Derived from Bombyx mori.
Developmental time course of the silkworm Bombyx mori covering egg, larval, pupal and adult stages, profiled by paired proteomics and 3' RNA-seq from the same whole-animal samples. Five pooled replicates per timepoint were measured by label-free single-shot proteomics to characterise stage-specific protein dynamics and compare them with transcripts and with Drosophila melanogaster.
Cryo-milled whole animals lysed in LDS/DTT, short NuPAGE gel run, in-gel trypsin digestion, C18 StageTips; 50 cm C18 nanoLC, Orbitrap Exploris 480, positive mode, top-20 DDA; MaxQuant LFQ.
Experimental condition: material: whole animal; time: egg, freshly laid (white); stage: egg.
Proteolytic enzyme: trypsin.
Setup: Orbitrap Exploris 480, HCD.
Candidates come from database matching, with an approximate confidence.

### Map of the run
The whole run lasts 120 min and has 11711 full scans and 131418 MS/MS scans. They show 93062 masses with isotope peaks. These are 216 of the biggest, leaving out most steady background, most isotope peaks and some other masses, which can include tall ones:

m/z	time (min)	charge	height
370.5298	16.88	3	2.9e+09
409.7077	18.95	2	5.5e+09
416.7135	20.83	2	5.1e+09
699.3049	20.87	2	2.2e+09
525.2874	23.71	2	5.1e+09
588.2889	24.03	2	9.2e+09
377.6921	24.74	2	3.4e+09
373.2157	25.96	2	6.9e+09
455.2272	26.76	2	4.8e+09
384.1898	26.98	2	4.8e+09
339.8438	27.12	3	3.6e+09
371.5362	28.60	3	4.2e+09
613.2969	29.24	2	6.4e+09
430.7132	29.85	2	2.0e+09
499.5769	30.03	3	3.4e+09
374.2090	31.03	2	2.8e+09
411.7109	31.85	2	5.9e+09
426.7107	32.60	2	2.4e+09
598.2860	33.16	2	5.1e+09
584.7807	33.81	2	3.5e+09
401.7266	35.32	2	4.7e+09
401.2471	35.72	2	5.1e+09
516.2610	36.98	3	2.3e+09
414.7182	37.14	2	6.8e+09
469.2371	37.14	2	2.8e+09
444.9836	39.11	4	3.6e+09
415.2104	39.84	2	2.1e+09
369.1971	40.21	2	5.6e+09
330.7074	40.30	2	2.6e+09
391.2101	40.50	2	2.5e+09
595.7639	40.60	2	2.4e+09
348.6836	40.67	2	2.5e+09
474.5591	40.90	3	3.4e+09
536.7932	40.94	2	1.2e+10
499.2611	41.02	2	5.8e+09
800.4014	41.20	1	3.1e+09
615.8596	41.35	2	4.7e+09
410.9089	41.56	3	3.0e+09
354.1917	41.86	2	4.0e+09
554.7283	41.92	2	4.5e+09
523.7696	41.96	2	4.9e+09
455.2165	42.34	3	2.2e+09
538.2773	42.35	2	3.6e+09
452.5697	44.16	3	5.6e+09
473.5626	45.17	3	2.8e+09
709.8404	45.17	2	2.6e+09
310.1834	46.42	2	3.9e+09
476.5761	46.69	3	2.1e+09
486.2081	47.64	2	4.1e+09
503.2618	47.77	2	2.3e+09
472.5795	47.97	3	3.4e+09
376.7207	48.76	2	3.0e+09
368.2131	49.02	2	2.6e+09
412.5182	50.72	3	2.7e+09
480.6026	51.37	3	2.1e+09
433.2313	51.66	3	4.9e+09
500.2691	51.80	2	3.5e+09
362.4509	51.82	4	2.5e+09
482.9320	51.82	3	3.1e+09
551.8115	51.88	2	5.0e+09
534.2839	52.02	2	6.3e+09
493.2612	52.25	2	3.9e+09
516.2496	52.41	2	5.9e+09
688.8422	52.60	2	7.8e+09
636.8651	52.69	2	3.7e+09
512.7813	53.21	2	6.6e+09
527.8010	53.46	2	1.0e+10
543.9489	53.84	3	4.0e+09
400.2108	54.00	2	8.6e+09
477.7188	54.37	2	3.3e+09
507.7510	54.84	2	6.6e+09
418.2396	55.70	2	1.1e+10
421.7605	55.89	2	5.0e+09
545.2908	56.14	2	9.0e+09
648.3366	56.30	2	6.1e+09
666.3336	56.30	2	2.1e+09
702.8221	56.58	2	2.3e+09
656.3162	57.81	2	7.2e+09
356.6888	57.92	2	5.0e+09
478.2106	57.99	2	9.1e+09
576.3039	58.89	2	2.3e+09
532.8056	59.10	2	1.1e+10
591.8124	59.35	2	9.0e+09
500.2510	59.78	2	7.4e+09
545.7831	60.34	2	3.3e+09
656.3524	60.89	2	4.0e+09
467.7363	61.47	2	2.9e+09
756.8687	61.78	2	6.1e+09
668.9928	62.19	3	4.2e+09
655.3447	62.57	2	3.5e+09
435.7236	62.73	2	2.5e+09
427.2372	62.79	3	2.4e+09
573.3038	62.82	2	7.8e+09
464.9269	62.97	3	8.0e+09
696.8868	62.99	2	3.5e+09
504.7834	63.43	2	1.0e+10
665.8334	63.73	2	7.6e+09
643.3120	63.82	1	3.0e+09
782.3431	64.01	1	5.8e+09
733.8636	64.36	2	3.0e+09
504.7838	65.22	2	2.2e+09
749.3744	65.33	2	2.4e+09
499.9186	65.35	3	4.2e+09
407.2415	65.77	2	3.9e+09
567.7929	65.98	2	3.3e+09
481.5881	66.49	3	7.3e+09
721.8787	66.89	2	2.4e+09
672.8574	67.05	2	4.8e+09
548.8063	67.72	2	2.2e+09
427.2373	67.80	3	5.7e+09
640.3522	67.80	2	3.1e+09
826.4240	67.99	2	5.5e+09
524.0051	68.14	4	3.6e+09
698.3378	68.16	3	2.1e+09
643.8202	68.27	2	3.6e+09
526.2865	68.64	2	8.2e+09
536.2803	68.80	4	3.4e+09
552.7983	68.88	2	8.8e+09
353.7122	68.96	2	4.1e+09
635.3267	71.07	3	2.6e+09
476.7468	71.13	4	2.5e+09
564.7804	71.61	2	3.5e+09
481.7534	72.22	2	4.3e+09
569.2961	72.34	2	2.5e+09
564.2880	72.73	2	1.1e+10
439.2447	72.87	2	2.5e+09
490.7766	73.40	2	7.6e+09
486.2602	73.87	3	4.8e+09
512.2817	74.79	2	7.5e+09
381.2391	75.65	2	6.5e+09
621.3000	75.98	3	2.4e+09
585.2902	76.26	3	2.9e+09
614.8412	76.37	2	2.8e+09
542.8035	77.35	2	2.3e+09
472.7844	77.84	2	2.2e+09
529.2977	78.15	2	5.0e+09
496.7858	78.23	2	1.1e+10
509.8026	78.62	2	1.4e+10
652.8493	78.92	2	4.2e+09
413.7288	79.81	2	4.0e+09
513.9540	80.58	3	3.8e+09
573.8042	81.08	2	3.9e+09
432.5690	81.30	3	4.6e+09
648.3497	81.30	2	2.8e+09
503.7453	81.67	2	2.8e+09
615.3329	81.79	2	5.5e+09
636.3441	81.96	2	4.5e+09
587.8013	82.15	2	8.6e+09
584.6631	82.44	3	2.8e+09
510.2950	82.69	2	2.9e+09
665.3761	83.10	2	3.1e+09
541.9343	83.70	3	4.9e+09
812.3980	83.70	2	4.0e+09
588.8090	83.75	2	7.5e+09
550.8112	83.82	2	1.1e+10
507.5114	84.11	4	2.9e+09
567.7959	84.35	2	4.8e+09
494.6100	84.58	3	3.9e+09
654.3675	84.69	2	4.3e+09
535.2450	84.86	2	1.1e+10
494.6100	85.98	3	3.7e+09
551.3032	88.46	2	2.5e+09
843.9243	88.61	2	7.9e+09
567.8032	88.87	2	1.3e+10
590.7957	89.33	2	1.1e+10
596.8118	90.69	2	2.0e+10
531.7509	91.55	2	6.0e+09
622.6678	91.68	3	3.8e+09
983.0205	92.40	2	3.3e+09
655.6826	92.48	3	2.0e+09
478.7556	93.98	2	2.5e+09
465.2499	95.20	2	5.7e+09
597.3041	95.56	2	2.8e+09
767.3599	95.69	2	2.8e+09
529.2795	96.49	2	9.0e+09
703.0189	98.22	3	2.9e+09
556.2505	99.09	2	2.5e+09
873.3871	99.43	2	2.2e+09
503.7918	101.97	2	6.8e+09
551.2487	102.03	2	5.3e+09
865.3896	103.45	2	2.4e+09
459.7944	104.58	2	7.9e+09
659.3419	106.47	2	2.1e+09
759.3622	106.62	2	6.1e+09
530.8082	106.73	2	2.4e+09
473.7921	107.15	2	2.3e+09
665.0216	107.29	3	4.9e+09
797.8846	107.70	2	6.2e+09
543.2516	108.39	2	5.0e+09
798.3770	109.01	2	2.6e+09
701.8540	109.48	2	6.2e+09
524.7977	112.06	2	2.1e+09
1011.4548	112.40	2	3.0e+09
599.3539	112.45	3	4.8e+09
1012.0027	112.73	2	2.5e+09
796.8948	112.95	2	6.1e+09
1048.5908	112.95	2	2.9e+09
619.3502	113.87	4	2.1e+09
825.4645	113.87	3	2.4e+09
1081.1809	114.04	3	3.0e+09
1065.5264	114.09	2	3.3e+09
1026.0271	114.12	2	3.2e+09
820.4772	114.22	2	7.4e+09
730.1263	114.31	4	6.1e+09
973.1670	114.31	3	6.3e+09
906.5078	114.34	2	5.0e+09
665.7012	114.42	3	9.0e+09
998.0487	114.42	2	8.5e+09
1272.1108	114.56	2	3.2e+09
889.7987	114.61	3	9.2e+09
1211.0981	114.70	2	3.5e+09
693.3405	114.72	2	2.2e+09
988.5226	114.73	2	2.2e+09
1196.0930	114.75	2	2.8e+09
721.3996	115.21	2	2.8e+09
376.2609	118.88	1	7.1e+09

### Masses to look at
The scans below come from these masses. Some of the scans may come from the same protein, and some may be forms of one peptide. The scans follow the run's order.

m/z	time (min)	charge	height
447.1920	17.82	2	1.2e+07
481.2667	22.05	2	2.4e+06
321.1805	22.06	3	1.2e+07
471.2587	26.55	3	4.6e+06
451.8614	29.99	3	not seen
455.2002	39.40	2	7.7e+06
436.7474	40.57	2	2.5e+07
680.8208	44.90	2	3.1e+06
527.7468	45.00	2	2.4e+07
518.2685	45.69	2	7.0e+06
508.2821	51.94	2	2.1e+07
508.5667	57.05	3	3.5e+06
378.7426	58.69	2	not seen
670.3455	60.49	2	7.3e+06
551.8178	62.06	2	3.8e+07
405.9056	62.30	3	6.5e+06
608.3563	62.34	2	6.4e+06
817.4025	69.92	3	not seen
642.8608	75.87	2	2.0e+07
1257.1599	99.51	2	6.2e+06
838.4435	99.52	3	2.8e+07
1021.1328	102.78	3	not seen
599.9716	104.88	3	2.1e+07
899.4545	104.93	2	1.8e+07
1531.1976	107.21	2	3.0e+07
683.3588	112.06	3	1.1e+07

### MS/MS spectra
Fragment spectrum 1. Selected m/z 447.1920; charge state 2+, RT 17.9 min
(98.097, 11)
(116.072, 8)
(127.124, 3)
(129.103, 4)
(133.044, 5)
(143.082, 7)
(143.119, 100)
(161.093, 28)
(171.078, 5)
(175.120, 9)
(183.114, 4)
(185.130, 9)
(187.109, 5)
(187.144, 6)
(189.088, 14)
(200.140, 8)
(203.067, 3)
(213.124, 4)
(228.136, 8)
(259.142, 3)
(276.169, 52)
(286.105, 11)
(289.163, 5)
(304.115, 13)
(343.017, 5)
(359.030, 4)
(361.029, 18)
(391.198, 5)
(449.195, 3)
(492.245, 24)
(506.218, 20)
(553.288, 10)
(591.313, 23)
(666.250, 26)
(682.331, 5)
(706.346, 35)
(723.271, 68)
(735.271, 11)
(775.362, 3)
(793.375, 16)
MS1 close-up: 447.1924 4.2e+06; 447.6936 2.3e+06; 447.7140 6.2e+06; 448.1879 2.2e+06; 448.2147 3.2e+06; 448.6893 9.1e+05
First choice: GIGC(+57.02)GC(+57.02)GGR 0.99
Protein: Chorion early B (BmGho-20, A0A0K2S3H6)
Ions assigned: 143.119 [a2], 723.271 [y7], 666.250 [y6], 506.218 [y5], 175.120 [y1], 228.136 [b3], 200.140 [a3], 133.044 [immonium C(cam)], 289.163 [y3], 449.195 [y4]
Looks chimeric with: TSDVTDTR/2 at m/z 447.71, with 189.088 [b2], 276.169 [y2], 304.115 [b3], 391.198 [y3], 492.245 [y4], 591.313 [y5], 706.346 [y6], 793.375 [y7]

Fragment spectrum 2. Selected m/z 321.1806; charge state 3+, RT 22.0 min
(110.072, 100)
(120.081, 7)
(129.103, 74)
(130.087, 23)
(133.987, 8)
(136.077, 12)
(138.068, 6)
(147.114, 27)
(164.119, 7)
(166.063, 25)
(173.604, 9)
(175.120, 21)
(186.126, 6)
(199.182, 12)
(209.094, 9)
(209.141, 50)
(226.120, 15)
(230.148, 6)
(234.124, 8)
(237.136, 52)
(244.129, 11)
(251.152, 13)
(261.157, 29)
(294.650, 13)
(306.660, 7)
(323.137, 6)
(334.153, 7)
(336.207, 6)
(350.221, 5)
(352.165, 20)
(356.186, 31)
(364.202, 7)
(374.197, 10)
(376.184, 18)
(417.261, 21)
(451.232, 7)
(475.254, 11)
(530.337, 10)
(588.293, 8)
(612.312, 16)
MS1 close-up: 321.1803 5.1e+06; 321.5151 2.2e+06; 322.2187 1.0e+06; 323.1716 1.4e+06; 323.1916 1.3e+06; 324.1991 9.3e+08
First choice: IHVHVDNK 0.99
Protein: Coatomer subunit delta (COPD, D2Y4R5)
Ions assigned: 110.072 [immonium H], 129.103 [y1-H2O], 261.157 [y2], 147.114 [y1], 130.087 [y1-NH3], 352.165 [int. HVD], 376.184 [y3], 612.312 [y5], 251.152 [b2], 244.129 [y2-NH3], 475.254 [y4], 374.197 [int. HVH], 306.660 [y5++], 451.232 [int. VHVD], 336.207 [int. VHV], 350.221 [b3]

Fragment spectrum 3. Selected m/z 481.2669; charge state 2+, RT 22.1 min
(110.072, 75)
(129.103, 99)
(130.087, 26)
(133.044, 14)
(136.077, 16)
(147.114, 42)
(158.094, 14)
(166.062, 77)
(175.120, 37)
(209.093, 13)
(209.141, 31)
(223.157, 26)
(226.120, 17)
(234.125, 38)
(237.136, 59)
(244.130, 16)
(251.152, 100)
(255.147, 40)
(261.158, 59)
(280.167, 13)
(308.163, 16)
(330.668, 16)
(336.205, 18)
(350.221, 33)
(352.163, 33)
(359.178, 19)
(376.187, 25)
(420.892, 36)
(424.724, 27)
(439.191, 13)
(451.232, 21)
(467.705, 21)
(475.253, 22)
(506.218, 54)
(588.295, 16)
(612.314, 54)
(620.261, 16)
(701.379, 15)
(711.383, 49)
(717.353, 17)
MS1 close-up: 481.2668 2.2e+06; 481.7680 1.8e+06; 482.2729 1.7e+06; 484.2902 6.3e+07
The same neutral mass as scan 2, in a different charge state and at about the same time. Recurring here: scan 2's b2, b3, y1, y2, y3, y4 and y5.
First choice: IHVHVDNK 0.99
Protein: Coatomer subunit delta (COPD, D2Y4R5)
Ions assigned: 251.152 [b2], 129.103 [y1-H2O], 110.072 [immonium H], 261.158 [y2], 237.136 [int. HV], 612.314 [y5], 711.383 [y6], 147.114 [y1], 350.221 [b3], 352.163 [int. HVD], 209.141 [int. HV-CO], 424.724 [y7++], 130.087 [y1-NH3], 223.157 [a2], 376.187 [y3], 475.253 [y4], 451.232 [int. VHVD], 336.205 [int. VHV], 244.130 [y2-NH3], 701.379 [b6]

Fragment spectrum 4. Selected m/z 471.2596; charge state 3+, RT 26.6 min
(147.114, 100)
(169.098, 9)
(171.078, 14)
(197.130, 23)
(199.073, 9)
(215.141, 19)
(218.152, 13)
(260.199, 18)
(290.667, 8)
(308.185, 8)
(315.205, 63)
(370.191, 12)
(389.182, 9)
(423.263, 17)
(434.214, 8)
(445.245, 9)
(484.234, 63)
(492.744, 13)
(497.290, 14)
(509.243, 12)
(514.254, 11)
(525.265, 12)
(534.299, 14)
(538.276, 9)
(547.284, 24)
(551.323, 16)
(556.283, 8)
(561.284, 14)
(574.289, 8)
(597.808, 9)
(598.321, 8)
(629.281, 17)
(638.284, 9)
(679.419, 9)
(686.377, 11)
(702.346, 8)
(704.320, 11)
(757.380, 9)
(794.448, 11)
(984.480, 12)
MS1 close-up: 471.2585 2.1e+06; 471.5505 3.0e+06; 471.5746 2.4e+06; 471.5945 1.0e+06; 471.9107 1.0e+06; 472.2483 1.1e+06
First choice: RKPDTQEEIPAK 0.99
Protein: Enolase-phosphatase E1 (A0A8R2R8M9)
Ions assigned: 147.114 [y1], 315.205 [y3], 484.234 [b8-NH3++], 497.290 [b4], 218.152 [y2], 492.744 [b8++], 984.480 [b8], 686.377 [y6], 597.808 [b10++], 169.098 [int. PA], 290.667 [b5-H2O++]

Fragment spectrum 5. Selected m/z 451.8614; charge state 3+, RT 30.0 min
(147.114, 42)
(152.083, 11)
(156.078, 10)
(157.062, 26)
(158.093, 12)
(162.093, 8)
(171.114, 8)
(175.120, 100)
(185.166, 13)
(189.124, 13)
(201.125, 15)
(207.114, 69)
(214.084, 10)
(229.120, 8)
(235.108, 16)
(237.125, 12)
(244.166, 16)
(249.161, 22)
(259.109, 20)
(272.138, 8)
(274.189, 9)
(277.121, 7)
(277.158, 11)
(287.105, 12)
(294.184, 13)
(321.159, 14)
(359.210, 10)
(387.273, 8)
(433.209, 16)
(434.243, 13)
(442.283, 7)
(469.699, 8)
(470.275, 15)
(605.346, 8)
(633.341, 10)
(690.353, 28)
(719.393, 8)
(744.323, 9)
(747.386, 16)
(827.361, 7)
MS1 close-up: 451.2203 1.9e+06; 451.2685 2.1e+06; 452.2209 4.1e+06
First choice: SFVEM(+15.99)DSHEEK 0.90
Protein: Coatomer subunit delta (COPD, D2Y4R5)
Ions assigned: 207.114 [a2], 147.114 [y1], 235.108 [b2], 744.323 [y6]

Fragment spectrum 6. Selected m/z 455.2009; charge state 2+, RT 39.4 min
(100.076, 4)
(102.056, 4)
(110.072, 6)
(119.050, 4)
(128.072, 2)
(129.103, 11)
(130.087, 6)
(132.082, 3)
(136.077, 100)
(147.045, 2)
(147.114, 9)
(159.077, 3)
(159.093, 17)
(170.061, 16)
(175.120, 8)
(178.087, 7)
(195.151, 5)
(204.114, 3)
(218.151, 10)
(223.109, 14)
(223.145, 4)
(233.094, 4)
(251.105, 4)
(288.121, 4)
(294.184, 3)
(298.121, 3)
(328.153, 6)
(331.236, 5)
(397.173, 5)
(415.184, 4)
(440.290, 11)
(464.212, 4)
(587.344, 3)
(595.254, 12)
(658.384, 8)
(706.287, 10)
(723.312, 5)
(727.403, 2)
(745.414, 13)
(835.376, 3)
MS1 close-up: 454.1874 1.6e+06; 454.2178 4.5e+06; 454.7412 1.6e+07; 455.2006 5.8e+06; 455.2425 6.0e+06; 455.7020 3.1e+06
First choice: WQMSSDR 0.99
Protein: Enolase-phosphatase E1 (A0A8R2R8M9)
Ions assigned: 159.093 [immonium W], 595.254 [y5], 706.287 [y6-NH3], 175.120 [y1], 723.312 [y6], 464.212 [y4], 298.121 [b2-NH3]

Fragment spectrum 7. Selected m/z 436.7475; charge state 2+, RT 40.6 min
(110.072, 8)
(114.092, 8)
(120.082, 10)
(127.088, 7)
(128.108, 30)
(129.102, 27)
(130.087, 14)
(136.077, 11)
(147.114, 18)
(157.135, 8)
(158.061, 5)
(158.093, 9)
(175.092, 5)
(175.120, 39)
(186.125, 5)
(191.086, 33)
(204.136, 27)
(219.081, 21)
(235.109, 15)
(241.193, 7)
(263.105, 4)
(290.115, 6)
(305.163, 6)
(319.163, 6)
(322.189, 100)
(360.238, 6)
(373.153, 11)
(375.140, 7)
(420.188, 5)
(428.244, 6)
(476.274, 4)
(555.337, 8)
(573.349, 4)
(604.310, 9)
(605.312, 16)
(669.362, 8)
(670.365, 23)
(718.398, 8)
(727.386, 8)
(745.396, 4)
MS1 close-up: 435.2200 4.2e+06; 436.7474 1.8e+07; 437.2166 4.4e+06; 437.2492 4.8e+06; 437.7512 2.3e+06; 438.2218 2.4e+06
First choice: KPAVSADGK 0.50 / QVQVVDGK 0.10
More than one sequence is compatible with the scan.
Protein: Enolase-phosphatase E1 (A0A8R2R8M9), if the peptide is right
Ions assigned, assuming the first: 204.136 [y2], 129.102 [y1-H2O], 147.114 [y1], 130.087 [y1-NH3], 669.362 [b7], 319.163 [y3], 186.125 [y2-H2O]

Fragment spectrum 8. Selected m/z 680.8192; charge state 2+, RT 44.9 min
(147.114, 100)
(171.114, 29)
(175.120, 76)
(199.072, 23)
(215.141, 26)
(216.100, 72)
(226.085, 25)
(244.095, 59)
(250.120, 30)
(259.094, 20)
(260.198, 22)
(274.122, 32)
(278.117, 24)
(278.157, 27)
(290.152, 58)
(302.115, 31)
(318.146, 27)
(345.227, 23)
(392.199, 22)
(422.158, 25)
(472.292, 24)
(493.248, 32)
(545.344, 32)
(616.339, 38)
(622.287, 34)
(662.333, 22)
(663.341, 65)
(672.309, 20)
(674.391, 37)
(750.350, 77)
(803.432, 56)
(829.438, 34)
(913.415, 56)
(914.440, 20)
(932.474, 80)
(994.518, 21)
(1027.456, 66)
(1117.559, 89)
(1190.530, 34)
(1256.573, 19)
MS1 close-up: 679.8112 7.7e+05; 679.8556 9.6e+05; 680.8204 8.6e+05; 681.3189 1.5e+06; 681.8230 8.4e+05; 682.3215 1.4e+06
First choice: NEGQEEESLAVR 0.90
Protein: Putative cuticle protein (BmorCPR28, C0H6L9)
Ions assigned: 1117.559 [y10], 932.474 [y8], 175.120 [y1], 216.100 [a2], 244.095 [b2], 803.432 [y7], 674.391 [y6], 545.344 [y5], 226.085 [b2-H2O], 345.227 [y3], 672.309 [precursor-NH3++]

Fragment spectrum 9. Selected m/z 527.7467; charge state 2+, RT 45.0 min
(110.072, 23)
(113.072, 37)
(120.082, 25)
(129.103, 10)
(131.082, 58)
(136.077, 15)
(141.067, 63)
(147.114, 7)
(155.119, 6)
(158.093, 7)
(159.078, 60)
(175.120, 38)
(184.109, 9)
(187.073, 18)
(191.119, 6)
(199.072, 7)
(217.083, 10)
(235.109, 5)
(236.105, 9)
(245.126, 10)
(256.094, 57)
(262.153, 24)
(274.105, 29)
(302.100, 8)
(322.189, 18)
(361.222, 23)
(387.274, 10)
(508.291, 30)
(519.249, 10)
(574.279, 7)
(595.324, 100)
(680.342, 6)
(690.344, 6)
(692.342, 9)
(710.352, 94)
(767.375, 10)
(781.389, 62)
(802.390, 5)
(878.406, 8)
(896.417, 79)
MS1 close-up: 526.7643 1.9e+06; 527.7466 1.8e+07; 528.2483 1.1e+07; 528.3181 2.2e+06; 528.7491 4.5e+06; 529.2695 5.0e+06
First choice: GTDADSFVSR 0.99
Protein: Coatomer subunit delta (COPD, D2Y4R5)
Ions assigned: 595.324 [y5], 710.352 [y6], 896.417 [y8], 141.067 [b2-H2O], 781.389 [y7], 159.078 [b2], 131.082 [a2], 256.094 [b3-H2O], 175.120 [y1], 508.291 [y4], 274.105 [b3], 120.082 [immonium F], 262.153 [y2], 361.222 [y3], 187.073 [int. DA], 245.126 [y2-NH3], 217.083 [int. TD], 692.342 [y6-H2O], 878.406 [y8-H2O], 302.100 [int. DAD], 158.093 [y1-NH3], 199.072 [int. TD-H2O], 235.109 [int. SF]

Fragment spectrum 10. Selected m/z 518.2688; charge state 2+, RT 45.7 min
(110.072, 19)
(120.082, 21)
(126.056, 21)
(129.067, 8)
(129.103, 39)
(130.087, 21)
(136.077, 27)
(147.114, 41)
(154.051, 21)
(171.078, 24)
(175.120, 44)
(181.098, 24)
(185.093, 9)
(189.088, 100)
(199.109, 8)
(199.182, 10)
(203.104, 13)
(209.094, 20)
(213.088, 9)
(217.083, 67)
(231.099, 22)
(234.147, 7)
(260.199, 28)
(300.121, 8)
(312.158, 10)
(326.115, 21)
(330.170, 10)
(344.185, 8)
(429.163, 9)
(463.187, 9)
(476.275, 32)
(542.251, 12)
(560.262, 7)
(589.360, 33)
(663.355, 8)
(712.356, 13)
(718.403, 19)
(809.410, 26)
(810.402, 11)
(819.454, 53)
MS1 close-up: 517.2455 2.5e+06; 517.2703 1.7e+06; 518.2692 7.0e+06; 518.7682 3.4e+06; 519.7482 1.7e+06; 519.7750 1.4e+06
First choice: SETEISEIK 0.99
Protein: Enolase-phosphatase E1 (A0A8R2R8M9)
Ions assigned: 189.088 [a2], 217.083 [b2], 819.454 [y7], 147.114 [y1], 129.103 [y1-H2O], 589.360 [y5], 476.275 [y4], 260.199 [y2], 231.099 [int. ET], 130.087 [y1-NH3], 718.403 [y6], 203.104 [int. ET-CO], 542.251 [b5-H2O], 330.170 [int. EIS], 312.158 [int. EIS-H2O], 213.088 [int. ET-H2O], 429.163 [b4-H2O], 300.121 [b3-H2O], 344.185 [int. TEI], 560.262 [b5]

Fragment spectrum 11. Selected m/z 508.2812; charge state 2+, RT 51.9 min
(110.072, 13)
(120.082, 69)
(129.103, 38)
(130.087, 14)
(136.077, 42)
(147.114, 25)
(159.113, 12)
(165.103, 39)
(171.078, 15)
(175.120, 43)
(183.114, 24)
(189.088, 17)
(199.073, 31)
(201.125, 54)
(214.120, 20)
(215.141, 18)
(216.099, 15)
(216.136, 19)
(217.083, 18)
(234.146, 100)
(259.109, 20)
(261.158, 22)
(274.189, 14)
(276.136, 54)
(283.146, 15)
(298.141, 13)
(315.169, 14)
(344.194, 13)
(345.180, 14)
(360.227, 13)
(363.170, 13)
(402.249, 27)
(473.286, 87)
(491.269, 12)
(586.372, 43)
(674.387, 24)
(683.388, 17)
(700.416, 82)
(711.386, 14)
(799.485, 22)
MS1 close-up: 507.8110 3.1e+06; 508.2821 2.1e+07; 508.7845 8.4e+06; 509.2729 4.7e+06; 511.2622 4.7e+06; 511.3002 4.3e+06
First choice: ESVNLAQVR 0.99
Protein: Coatomer subunit delta (COPD, D2Y4R5)
Ions assigned: 473.286 [y4], 700.416 [y6], 175.120 [y1], 586.372 [y5], 199.073 [b2-H2O], 402.249 [y3], 799.485 [y7], 217.083 [b2], 683.388 [y6-NH3], 189.088 [a2], 274.189 [y2], 298.141 [b3-H2O]

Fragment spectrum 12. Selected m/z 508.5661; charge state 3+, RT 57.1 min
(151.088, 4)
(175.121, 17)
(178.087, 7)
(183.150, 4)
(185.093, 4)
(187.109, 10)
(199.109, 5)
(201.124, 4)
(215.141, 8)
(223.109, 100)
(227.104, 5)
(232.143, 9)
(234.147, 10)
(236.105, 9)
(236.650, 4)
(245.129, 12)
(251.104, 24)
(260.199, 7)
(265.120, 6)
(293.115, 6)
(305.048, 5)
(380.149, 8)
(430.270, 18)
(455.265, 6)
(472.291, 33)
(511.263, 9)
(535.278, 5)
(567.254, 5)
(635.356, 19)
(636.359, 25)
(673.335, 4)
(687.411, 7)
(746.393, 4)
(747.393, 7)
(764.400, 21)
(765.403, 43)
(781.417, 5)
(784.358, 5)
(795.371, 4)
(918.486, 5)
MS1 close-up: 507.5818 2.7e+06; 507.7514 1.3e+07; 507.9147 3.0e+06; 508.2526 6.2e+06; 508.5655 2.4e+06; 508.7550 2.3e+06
First choice: LEFSDHDDVYQR 0.60
Protein: Targeting protein for Xklp2 (A0A8R2AQ81), if the peptide is right
Ions assigned: 175.121 [y1], 215.141 [a2], 795.371 [y6]

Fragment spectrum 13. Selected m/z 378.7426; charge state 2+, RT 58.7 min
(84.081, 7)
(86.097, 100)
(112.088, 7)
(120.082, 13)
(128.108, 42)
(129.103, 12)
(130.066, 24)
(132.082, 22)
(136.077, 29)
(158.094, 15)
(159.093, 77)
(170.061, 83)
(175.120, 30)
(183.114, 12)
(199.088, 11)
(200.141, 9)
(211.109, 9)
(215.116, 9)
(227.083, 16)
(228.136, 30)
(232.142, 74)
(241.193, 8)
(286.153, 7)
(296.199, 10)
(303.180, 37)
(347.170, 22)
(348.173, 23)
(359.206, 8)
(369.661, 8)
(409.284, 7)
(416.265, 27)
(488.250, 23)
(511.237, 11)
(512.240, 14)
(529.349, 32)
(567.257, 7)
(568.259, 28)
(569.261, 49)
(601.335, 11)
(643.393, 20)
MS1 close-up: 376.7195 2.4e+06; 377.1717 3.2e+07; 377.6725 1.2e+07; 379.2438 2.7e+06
First choice: LNLIAGR 0.98
Protein: Coatomer subunit delta (COPD, D2Y4R5)
Ions assigned: 86.097 [immonium L/I], 232.142 [y2], 303.180 [y3], 529.349 [y5], 175.120 [y1], 228.136 [b2], 416.265 [y4], 643.393 [y6], 158.094 [y1-NH3], 200.141 [a2], 215.116 [y2-NH3], 211.109 [b2-NH3], 286.153 [y3-NH3], 112.088 [immonium R-NH3]

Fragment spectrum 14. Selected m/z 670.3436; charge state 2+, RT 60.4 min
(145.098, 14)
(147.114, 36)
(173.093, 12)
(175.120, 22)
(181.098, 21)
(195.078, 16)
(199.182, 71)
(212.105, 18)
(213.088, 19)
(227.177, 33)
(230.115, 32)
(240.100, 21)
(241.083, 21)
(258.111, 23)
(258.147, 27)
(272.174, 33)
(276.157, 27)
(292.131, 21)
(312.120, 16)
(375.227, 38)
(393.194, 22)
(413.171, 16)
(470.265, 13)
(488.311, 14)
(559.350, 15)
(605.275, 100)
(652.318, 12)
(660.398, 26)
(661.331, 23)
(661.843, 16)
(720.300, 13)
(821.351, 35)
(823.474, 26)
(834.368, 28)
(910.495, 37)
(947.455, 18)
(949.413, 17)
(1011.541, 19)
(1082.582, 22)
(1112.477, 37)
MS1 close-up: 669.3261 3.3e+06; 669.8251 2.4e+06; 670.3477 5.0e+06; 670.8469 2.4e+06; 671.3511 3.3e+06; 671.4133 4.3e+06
First choice: QEATSYTAIVEK 0.99
Protein: Enolase-phosphatase E1 (A0A8R2R8M9)
Ions assigned: 375.227 [y3], 910.495 [y8], 147.114 [y1], 230.115 [a2], 834.368 [b8-H2O], 258.147 [y2-H2O], 276.157 [y2], 660.398 [y6], 258.111 [b2], 1082.582 [y10], 240.100 [b2-H2O], 241.083 [b2-NH3], 1011.541 [y9], 947.455 [b9-H2O], 312.120 [b3-NH3], 413.171 [b4-NH3], 559.350 [y5], 488.311 [y4], 145.098 [int. AT-CO], 173.093 [int. AT]
Looks chimeric with: LIYQTDPDMSR/2 at m/z 669.83, with 175.120 [y1], 227.177 [b2], 393.194 [y3], 605.275 [y5], 720.300 [y6], 821.351 [y7], 949.413 [y8], 1112.477 [y9]

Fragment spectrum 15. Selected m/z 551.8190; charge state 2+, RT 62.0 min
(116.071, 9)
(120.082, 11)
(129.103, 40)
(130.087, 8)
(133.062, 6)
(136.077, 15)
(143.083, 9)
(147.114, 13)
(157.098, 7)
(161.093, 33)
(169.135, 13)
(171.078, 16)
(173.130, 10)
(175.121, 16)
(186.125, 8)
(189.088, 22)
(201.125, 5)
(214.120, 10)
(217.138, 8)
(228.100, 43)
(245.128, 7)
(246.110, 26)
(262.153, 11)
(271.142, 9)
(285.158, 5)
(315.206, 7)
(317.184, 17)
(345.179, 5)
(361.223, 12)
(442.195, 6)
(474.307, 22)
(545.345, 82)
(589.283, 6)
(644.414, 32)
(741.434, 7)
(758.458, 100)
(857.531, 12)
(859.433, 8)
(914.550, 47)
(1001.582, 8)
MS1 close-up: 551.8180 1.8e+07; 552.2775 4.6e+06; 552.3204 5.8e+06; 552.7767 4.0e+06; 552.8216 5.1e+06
First choice: TSGVNVALVSR 0.99
Protein: Enolase-phosphatase E1 (A0A8R2R8M9)
Ions assigned: 758.458 [y7], 545.345 [y5], 914.550 [y9], 228.100 [b3-H2O], 129.103 [int. GV-CO], 161.093 [a2], 644.414 [y6], 246.110 [b3], 189.088 [b2], 474.307 [y4], 317.184 [a4], 171.078 [b2-H2O], 175.121 [y1], 361.223 [y3], 857.531 [y8], 262.153 [y2], 214.120 [int. VN], 271.142 [int. GVN], 1001.582 [y10], 186.125 [int. VN-CO], 245.128 [y2-NH3], 741.434 [y7-NH3], 157.098 [int. GV], 442.195 [b5-NH3], 285.158 [int. NVA], 345.179 [b4]

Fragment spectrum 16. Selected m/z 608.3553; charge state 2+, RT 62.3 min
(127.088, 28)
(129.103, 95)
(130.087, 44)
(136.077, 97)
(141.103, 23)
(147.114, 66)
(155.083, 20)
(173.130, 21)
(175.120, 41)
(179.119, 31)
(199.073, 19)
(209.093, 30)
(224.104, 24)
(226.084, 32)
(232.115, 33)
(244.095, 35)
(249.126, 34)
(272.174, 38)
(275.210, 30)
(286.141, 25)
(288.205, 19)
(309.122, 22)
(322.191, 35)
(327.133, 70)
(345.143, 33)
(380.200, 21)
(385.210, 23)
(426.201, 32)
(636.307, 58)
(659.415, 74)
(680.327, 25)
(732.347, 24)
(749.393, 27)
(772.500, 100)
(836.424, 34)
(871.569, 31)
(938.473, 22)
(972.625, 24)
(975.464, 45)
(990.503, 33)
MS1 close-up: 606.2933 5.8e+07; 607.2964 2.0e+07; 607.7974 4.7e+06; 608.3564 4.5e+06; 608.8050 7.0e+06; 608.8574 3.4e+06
First choice: ENTVIGDIVKK 0.99
Protein: Enolase-phosphatase E1 (A0A8R2R8M9)
Ions assigned: 772.500 [y7], 129.103 [y1-H2O], 659.415 [y6], 327.133 [b3-H2O], 147.114 [y1], 130.087 [y1-NH3], 244.095 [b2], 345.143 [b3], 226.084 [b2-H2O], 426.201 [b4-H2O], 871.569 [y8], 275.210 [y2], 286.141 [int. IGD], 972.625 [y9], 385.210 [int. VIGD]

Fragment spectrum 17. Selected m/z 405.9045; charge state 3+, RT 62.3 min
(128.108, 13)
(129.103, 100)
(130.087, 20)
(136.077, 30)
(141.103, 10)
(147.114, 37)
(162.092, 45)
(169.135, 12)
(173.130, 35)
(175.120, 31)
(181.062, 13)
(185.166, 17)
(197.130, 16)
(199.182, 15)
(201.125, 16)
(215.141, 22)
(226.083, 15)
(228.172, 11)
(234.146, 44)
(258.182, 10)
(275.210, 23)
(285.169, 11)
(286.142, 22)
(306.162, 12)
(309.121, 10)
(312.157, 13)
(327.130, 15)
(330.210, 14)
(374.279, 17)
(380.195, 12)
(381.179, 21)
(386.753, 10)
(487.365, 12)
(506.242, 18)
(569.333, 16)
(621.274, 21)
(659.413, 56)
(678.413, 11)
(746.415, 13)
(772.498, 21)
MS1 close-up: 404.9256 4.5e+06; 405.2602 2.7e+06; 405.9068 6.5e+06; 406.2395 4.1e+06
Same neutral mass as scan 16, at another charge and at about the same time. Shared peaks include that scan's y1, y2, y6 and y7.
First choice: ENTVIGDIVKK 0.99
Protein: Enolase-phosphatase E1 (A0A8R2R8M9)
Ions assigned: 129.103 [y1-H2O], 659.413 [y6], 147.114 [y1], 275.210 [y2], 286.142 [int. IGD], 772.498 [y7], 130.087 [y1-NH3], 374.279 [y3], 226.083 [b2-H2O], 327.130 [b3-H2O], 330.210 [y6++], 487.365 [y4], 258.182 [y2-NH3], 386.753 [y7++]

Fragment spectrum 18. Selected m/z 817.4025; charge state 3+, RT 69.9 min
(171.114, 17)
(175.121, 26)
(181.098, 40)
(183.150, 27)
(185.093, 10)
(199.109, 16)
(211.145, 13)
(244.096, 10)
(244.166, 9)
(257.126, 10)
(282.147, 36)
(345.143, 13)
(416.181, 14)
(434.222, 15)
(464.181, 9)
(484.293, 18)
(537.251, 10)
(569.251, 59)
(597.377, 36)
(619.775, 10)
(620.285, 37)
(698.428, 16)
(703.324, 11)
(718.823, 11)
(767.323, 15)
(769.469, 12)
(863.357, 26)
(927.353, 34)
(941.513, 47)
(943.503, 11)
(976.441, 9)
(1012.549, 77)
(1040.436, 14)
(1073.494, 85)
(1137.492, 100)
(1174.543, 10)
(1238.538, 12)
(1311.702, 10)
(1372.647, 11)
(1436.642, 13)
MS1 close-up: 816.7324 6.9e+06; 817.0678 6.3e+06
First choice: not identified
Some peaks fit a peptide that may have been co-isolated: KVNAAITAGDAPTTPLC(+57.02)M(+15.99)GEC(+57.02)VR/3 at m/z 816.73, with 175.121 [y1], 434.222 [y3], 620.285 [y5], 927.353 [y7], 1012.549 [b11], 1040.436 [y8], 1137.492 [y9], 1238.538 [y10], 1436.642 [y12]

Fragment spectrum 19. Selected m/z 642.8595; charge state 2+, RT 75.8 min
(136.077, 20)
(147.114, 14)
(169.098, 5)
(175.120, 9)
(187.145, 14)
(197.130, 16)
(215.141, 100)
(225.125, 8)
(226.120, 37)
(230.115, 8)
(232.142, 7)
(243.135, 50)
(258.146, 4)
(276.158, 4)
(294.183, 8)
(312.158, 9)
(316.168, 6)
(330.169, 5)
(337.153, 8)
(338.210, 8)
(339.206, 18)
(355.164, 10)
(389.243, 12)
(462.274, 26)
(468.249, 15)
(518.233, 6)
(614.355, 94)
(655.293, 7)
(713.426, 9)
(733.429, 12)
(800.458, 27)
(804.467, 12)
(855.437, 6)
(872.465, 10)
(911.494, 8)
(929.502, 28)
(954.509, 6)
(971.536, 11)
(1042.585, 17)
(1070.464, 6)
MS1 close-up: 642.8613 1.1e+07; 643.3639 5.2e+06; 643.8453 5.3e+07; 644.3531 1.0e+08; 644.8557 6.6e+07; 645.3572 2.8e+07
First choice: EIIESVPQIEK 0.99
Protein: Enolase-phosphatase E1 (A0A8R2R8M9)
Ions assigned: 215.141 [a2], 614.355 [y5], 243.135 [b2], 226.120 [int. PQ], 929.502 [y8], 800.458 [y7], 339.206 [int. PQI], 1042.585 [y9], 197.130 [int. VP], 468.249 [int. PQIE], 147.114 [y1], 389.243 [y3], 713.426 [y6], 312.158 [int. IES-H2O], 911.494 [y8-H2O], 225.125 [b2-H2O], 338.210 [b3-H2O], 330.169 [int. IES], 276.158 [y2], 258.146 [y2-H2O]

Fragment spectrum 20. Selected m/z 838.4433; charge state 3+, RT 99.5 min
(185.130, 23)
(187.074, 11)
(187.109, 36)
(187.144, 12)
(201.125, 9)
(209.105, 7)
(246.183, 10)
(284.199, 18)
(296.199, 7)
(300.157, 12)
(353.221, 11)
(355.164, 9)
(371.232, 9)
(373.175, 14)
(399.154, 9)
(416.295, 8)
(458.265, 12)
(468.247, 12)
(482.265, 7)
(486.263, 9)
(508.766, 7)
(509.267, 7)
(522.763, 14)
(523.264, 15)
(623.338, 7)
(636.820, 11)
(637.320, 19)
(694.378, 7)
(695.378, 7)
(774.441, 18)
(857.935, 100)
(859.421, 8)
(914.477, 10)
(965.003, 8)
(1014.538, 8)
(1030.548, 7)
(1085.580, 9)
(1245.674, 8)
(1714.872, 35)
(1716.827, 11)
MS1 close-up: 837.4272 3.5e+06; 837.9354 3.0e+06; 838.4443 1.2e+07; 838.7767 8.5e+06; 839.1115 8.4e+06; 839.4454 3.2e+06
First choice: SVEGLVTIPGEDASKEDQIEGLVK 0.90
Protein: Enolase-phosphatase E1 (A0A8R2R8M9)
Ions assigned: 857.935 [y16++], 187.109 [b2], 1714.872 [y16], 373.175 [b4], 468.247 [b5-H2O], 458.265 [a5], 300.157 [int. EGL], 187.074 [int. EG], 246.183 [y2], 914.477 [y17++], 399.154 [int. PGED], 486.263 [b5], 371.232 [int. GLVT], 355.164 [b4-H2O], 201.125 [int. VT], 1014.538 [y19++], 1245.674 [y11], 416.295 [y4], 965.003 [y18++], 1030.548 [y9], 623.338 [y11++]

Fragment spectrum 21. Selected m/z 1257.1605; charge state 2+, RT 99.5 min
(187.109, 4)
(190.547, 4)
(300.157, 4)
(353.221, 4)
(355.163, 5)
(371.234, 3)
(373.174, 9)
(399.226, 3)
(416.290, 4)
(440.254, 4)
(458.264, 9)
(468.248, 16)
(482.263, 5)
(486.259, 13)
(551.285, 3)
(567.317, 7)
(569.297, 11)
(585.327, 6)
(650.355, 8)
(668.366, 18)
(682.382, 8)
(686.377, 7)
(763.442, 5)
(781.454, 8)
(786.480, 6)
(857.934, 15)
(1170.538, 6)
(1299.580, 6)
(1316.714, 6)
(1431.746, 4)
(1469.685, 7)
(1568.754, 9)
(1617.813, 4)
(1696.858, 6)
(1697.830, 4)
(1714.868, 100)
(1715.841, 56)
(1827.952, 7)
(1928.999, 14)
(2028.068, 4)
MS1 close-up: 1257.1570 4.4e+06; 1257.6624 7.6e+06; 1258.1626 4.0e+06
Same neutral mass as scan 20, at another charge and at about the same time. The peaks in common include that scan's b2, b4, b5, y4, y16 and y16++.
First choice: SVEGLVTIPGEDASKEDQIEGLVK 0.90
Protein: Enolase-phosphatase E1 (A0A8R2R8M9)
Ions assigned: 1714.868 [y16], 668.366 [b7-H2O], 468.248 [b5-H2O], 857.934 [y16++], 1928.999 [y18], 486.259 [b5], 458.264 [a5], 373.174 [b4], 650.355 [y12-NH3++], 781.454 [b8-H2O], 686.377 [b7], 1827.952 [y17], 567.317 [b6-H2O], 1316.714 [y12], 585.327 [b6], 1696.858 [y16-H2O], 786.480 [y7], 355.163 [b4-H2O], 187.109 [b2], 2028.068 [y19], 1617.813 [y15], 300.157 [int. EGL], 416.290 [y4], 1431.746 [y13], 1697.830 [y16-NH3], 399.226 [int. VEGL], 371.234 [int. GLVT]

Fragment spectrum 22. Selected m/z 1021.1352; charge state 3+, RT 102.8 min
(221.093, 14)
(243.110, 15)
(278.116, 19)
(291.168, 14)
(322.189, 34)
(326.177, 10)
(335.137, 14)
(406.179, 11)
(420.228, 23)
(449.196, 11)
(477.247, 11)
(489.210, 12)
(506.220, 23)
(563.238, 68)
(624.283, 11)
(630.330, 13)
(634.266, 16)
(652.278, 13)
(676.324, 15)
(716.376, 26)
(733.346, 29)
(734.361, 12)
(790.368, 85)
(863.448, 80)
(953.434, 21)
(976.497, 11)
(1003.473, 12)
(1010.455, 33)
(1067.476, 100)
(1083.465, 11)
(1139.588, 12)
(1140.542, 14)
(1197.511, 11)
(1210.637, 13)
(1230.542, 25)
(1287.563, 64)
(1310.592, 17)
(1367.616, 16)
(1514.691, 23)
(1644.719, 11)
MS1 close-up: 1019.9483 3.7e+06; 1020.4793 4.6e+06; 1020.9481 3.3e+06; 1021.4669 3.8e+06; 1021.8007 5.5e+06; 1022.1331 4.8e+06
First choice: GYGGLGYGGPGYGGLGYGGLGYGGYGGLGGGC(+57.02)GR at M+1 0.90
Protein: Chorion early B (BmGho-20, A0A0K2S3H6)
Ions assigned: 1067.476 [y12], 790.368 [y9], 563.238 [y6], 1287.563 [y14], 1010.455 [y11], 733.346 [y8], 1230.542 [y13], 1514.691 [y17], 506.220 [y5], 953.434 [y10], 278.116 [b3], 676.324 [y7], 221.093 [b2], 335.137 [b4], 449.196 [y4]

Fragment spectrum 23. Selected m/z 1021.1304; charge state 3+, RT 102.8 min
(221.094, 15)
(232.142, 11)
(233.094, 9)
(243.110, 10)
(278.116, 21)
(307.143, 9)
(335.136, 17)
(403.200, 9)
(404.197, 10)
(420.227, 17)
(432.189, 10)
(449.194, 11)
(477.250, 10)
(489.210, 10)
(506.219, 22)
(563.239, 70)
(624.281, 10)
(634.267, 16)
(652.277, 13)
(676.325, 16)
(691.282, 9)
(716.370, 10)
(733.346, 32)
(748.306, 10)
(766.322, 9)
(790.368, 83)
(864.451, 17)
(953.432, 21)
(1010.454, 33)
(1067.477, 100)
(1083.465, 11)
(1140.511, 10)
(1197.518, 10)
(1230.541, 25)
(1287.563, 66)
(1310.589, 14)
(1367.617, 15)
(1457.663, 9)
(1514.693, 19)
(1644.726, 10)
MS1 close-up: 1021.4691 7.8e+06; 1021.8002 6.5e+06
First choice: GYGGLGYGGPGYGGLGYGGLGYGGYGGLGGGC(+57.02)GR at M+1 0.99
Protein: Chorion early B (BmGho-20, A0A0K2S3H6)
Ions assigned: 1067.477 [y12], 790.368 [y9], 563.239 [y6], 1287.563 [y14], 1010.454 [y11], 733.346 [y8], 1230.541 [y13], 506.219 [y5], 278.116 [b3], 953.432 [y10], 1514.693 [y17], 335.136 [b4], 676.325 [y7], 221.094 [b2], 449.194 [y4], 232.142 [y2], 432.189 [int. PGYGG], 307.143 [a4], 1457.663 [y16]

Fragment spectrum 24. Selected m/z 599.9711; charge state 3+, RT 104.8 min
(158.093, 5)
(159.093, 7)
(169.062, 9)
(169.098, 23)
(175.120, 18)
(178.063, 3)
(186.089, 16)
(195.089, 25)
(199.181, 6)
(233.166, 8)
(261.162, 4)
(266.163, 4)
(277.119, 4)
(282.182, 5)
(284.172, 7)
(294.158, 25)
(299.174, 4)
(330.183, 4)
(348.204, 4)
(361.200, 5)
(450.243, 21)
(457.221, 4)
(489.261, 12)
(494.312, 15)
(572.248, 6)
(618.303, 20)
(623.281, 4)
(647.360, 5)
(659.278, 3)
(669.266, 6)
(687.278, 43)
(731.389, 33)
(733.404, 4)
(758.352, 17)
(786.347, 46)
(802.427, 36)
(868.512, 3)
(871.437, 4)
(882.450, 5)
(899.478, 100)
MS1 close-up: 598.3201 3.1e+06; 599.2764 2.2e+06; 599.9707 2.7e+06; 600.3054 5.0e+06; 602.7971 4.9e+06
First choice: GHVYDDVLPALEQWR 0.99
Protein: Enolase-phosphatase E1 (A0A8R2R8M9)
Ions assigned: 899.478 [y7], 786.347 [b7], 687.278 [b6], 802.427 [y6], 731.389 [y5], 294.158 [b3], 195.089 [b2], 169.098 [int. PA], 450.243 [y7++], 618.303 [y4], 175.120 [y1], 758.352 [a7], 489.261 [y3], 159.093 [immonium W], 572.248 [b5], 669.266 [b6-H2O], 882.450 [y7-NH3], 282.182 [int. LPA], 361.200 [y2], 158.093 [y1-NH3], 457.221 [b4], 266.163 [a3], 659.278 [a6]

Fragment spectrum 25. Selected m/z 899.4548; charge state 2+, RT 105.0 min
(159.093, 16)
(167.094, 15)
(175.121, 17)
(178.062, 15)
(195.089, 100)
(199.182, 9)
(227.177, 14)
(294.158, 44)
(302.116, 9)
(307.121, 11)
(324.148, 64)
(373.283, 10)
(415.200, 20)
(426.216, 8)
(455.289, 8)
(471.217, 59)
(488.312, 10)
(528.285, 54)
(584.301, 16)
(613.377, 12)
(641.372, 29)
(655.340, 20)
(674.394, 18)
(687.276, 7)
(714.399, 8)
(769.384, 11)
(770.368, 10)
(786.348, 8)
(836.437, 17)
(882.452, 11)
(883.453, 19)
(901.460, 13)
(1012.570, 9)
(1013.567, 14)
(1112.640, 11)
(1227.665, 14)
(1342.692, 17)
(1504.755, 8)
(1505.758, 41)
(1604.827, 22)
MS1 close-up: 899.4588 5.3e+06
The same neutral mass as scan 24, at another charge and at about the same time. The peaks in common include that scan's b2, b3, b6, b7 and y1.
First choice: GHVYDDVLPALEQWR 0.90
Protein: Enolase-phosphatase E1 (A0A8R2R8M9)
Ions assigned: 195.089 [b2], 294.158 [b3], 175.121 [y1], 159.093 [immonium W], 167.094 [a2], 882.452 [y7-NH3], 1012.570 [y8], 1504.755 [y12], 786.348 [b7], 687.276 [b6]

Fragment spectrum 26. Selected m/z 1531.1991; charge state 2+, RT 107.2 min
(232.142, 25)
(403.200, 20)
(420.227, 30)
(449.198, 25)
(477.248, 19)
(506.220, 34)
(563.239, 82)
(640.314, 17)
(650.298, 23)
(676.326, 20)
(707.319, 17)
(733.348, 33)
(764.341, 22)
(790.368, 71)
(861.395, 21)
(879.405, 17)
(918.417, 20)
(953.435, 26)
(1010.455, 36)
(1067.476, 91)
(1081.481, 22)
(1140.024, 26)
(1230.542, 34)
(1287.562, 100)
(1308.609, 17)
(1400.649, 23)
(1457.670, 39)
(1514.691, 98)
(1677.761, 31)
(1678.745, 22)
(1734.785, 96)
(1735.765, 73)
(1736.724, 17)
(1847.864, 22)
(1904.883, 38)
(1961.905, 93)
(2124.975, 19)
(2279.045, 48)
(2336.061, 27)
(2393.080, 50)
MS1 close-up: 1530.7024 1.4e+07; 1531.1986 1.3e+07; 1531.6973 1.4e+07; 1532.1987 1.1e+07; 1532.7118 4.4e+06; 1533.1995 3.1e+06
First choice: GYGGLGYGGPGYGGLGYGGLGYGGYGGLGGGC(+57.02)GR at M+1 0.99
Protein: Chorion early B (BmGho-20, A0A0K2S3H6)
Ions assigned: 1287.562 [y14], 1514.691 [y17], 1734.785 [y19], 1961.905 [y22], 1067.476 [y12], 563.239 [y6], 790.368 [y9], 2393.080 [y27], 2279.045 [y25], 1457.670 [y16], 1904.883 [y21], 1010.455 [y11], 1230.542 [y13], 506.220 [y5], 733.348 [y8], 1677.761 [y18], 2336.061 [y26], 953.435 [y10], 1140.024 [y25++], 232.142 [y2], 449.198 [y4], 1400.649 [y15], 650.298 [b7-H2O], 764.341 [b9-H2O], 1847.864 [y20], 1081.481 [b12-H2O], 861.395 [b10-H2O], 918.417 [b11-H2O], 676.326 [y7], 2124.975 [y23], 1308.609 [b15-H2O], 879.405 [b10], 707.319 [b8-H2O]

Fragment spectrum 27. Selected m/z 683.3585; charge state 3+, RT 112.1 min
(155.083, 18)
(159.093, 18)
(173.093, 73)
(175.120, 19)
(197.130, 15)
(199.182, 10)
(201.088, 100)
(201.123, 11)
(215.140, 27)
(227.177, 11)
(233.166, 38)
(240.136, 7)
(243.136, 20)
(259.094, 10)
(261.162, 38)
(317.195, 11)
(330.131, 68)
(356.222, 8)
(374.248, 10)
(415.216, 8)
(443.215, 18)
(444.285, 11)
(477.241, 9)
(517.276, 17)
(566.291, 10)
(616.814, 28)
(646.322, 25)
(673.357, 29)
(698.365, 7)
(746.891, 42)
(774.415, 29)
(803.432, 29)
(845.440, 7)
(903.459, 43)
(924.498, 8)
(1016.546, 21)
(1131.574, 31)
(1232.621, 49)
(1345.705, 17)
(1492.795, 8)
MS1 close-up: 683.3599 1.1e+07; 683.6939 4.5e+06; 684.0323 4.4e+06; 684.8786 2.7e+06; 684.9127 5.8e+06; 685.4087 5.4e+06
First choice: AEEILFLTDIEKEAEAAR 0.99
Protein: Enolase-phosphatase E1 (A0A8R2R8M9)
Ions assigned: 201.088 [b2], 173.093 [a2], 330.131 [b3], 1232.621 [y11], 903.459 [y8], 746.891 [y13++], 233.166 [int. LF-CO], 261.162 [int. LF], 1131.574 [y10], 774.415 [y7], 803.432 [y14++], 673.357 [y12++], 616.814 [y11++], 215.140 [int. LT], 646.322 [y6], 1016.546 [y9], 243.136 [int. EI], 175.120 [y1], 443.215 [b4], 1345.705 [y12], 517.276 [y5], 197.130 [int. LT-H2O], 317.195 [y3], 227.177 [int. IL], 566.291 [y10++], 199.182 [int. IL-CO], 259.094 [int. EE], 374.248 [int. ILF], 477.241 [int. FLTD], 356.222 [int. EIL], 924.498 [y16++]

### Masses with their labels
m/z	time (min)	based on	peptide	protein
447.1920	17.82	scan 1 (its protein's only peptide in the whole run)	GIGC(+57.02)GC(+57.02)GGR	BmGho-20 (rests on one peptide)
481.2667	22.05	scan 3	IHVHVDNK	COPD
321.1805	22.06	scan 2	IHVHVDNK	COPD
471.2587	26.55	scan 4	RKPDTQEEIPAK	Enolase-phosphatase E1 (A0A8R2R8M9)
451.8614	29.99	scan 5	SFVEM(+15.99)DSHEEK	COPD
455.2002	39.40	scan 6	WQMSSDR	Enolase-phosphatase E1 (A0A8R2R8M9)
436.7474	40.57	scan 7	KPAVSADGK (only a guess)	Enolase-phosphatase E1 (A0A8R2R8M9), if the peptide is right
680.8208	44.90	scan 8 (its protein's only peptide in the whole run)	NEGQEEESLAVR	BmorCPR28 (rests on one peptide)
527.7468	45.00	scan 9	GTDADSFVSR	COPD
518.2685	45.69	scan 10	SETEISEIK	Enolase-phosphatase E1 (A0A8R2R8M9)
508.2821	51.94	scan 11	ESVNLAQVR	COPD
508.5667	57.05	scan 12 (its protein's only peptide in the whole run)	LEFSDHDDVYQR (uncertain)	Targeting protein for Xklp2 (A0A8R2AQ81), if the peptide is right (rests on one peptide)
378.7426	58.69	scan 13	LNLIAGR	COPD
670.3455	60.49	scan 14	QEATSYTAIVEK	Enolase-phosphatase E1 (A0A8R2R8M9)
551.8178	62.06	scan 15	TSGVNVALVSR	Enolase-phosphatase E1 (A0A8R2R8M9)
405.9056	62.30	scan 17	ENTVIGDIVKK	Enolase-phosphatase E1 (A0A8R2R8M9)
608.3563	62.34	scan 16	ENTVIGDIVKK	Enolase-phosphatase E1 (A0A8R2R8M9)
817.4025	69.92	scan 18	unknown	-
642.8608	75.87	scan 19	EIIESVPQIEK	Enolase-phosphatase E1 (A0A8R2R8M9)
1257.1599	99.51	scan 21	SVEGLVTIPGEDASKEDQIEGLVK	Enolase-phosphatase E1 (A0A8R2R8M9)
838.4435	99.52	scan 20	SVEGLVTIPGEDASKEDQIEGLVK	Enolase-phosphatase E1 (A0A8R2R8M9)
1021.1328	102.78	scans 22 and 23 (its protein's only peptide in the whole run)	GYGGLGYGGPGYGGLGYGGLGYGGYGGLGGGC(+57.02)GR at M+1	BmGho-20 (rests on one peptide)
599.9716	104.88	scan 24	GHVYDDVLPALEQWR	Enolase-phosphatase E1 (A0A8R2R8M9)
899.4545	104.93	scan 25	GHVYDDVLPALEQWR	Enolase-phosphatase E1 (A0A8R2R8M9)
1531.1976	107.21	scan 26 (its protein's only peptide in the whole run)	GYGGLGYGGPGYGGLGYGGLGYGGYGGLGGGC(+57.02)GR at M+1	BmGho-20 (rests on one peptide)
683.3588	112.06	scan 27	AEEILFLTDIEKEAEAAR	Enolase-phosphatase E1 (A0A8R2R8M9)

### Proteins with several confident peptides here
- Scans 1, 22, 23 and 26: 2 peptides of Chorion early B (BmGho-20, A0A0K2S3H6). These scans cover residues 20-62 of its 173 residues.
- Scans 2, 3, 5, 9, 11 and 13: 5 peptides of Coatomer subunit delta (COPD, D2Y4R5). These scans cover residues 123-142, 230-239, 277-283 and 308-315 of its 507 residues.
- Scans 4, 6, 10, 14, 15, 16, 17, 19, 20, 21, 24, 25 and 27: 10 peptides of Enolase-phosphatase E1 (A0A8R2R8M9). These scans cover residues 1429-1439, 1500-1523, 1527-1533, 1557-1571, 1617-1628, 1633-1661, 1690-1701, 2068-2078 and 2204-2212 of its 2232 residues. Scan 7 may belong here too.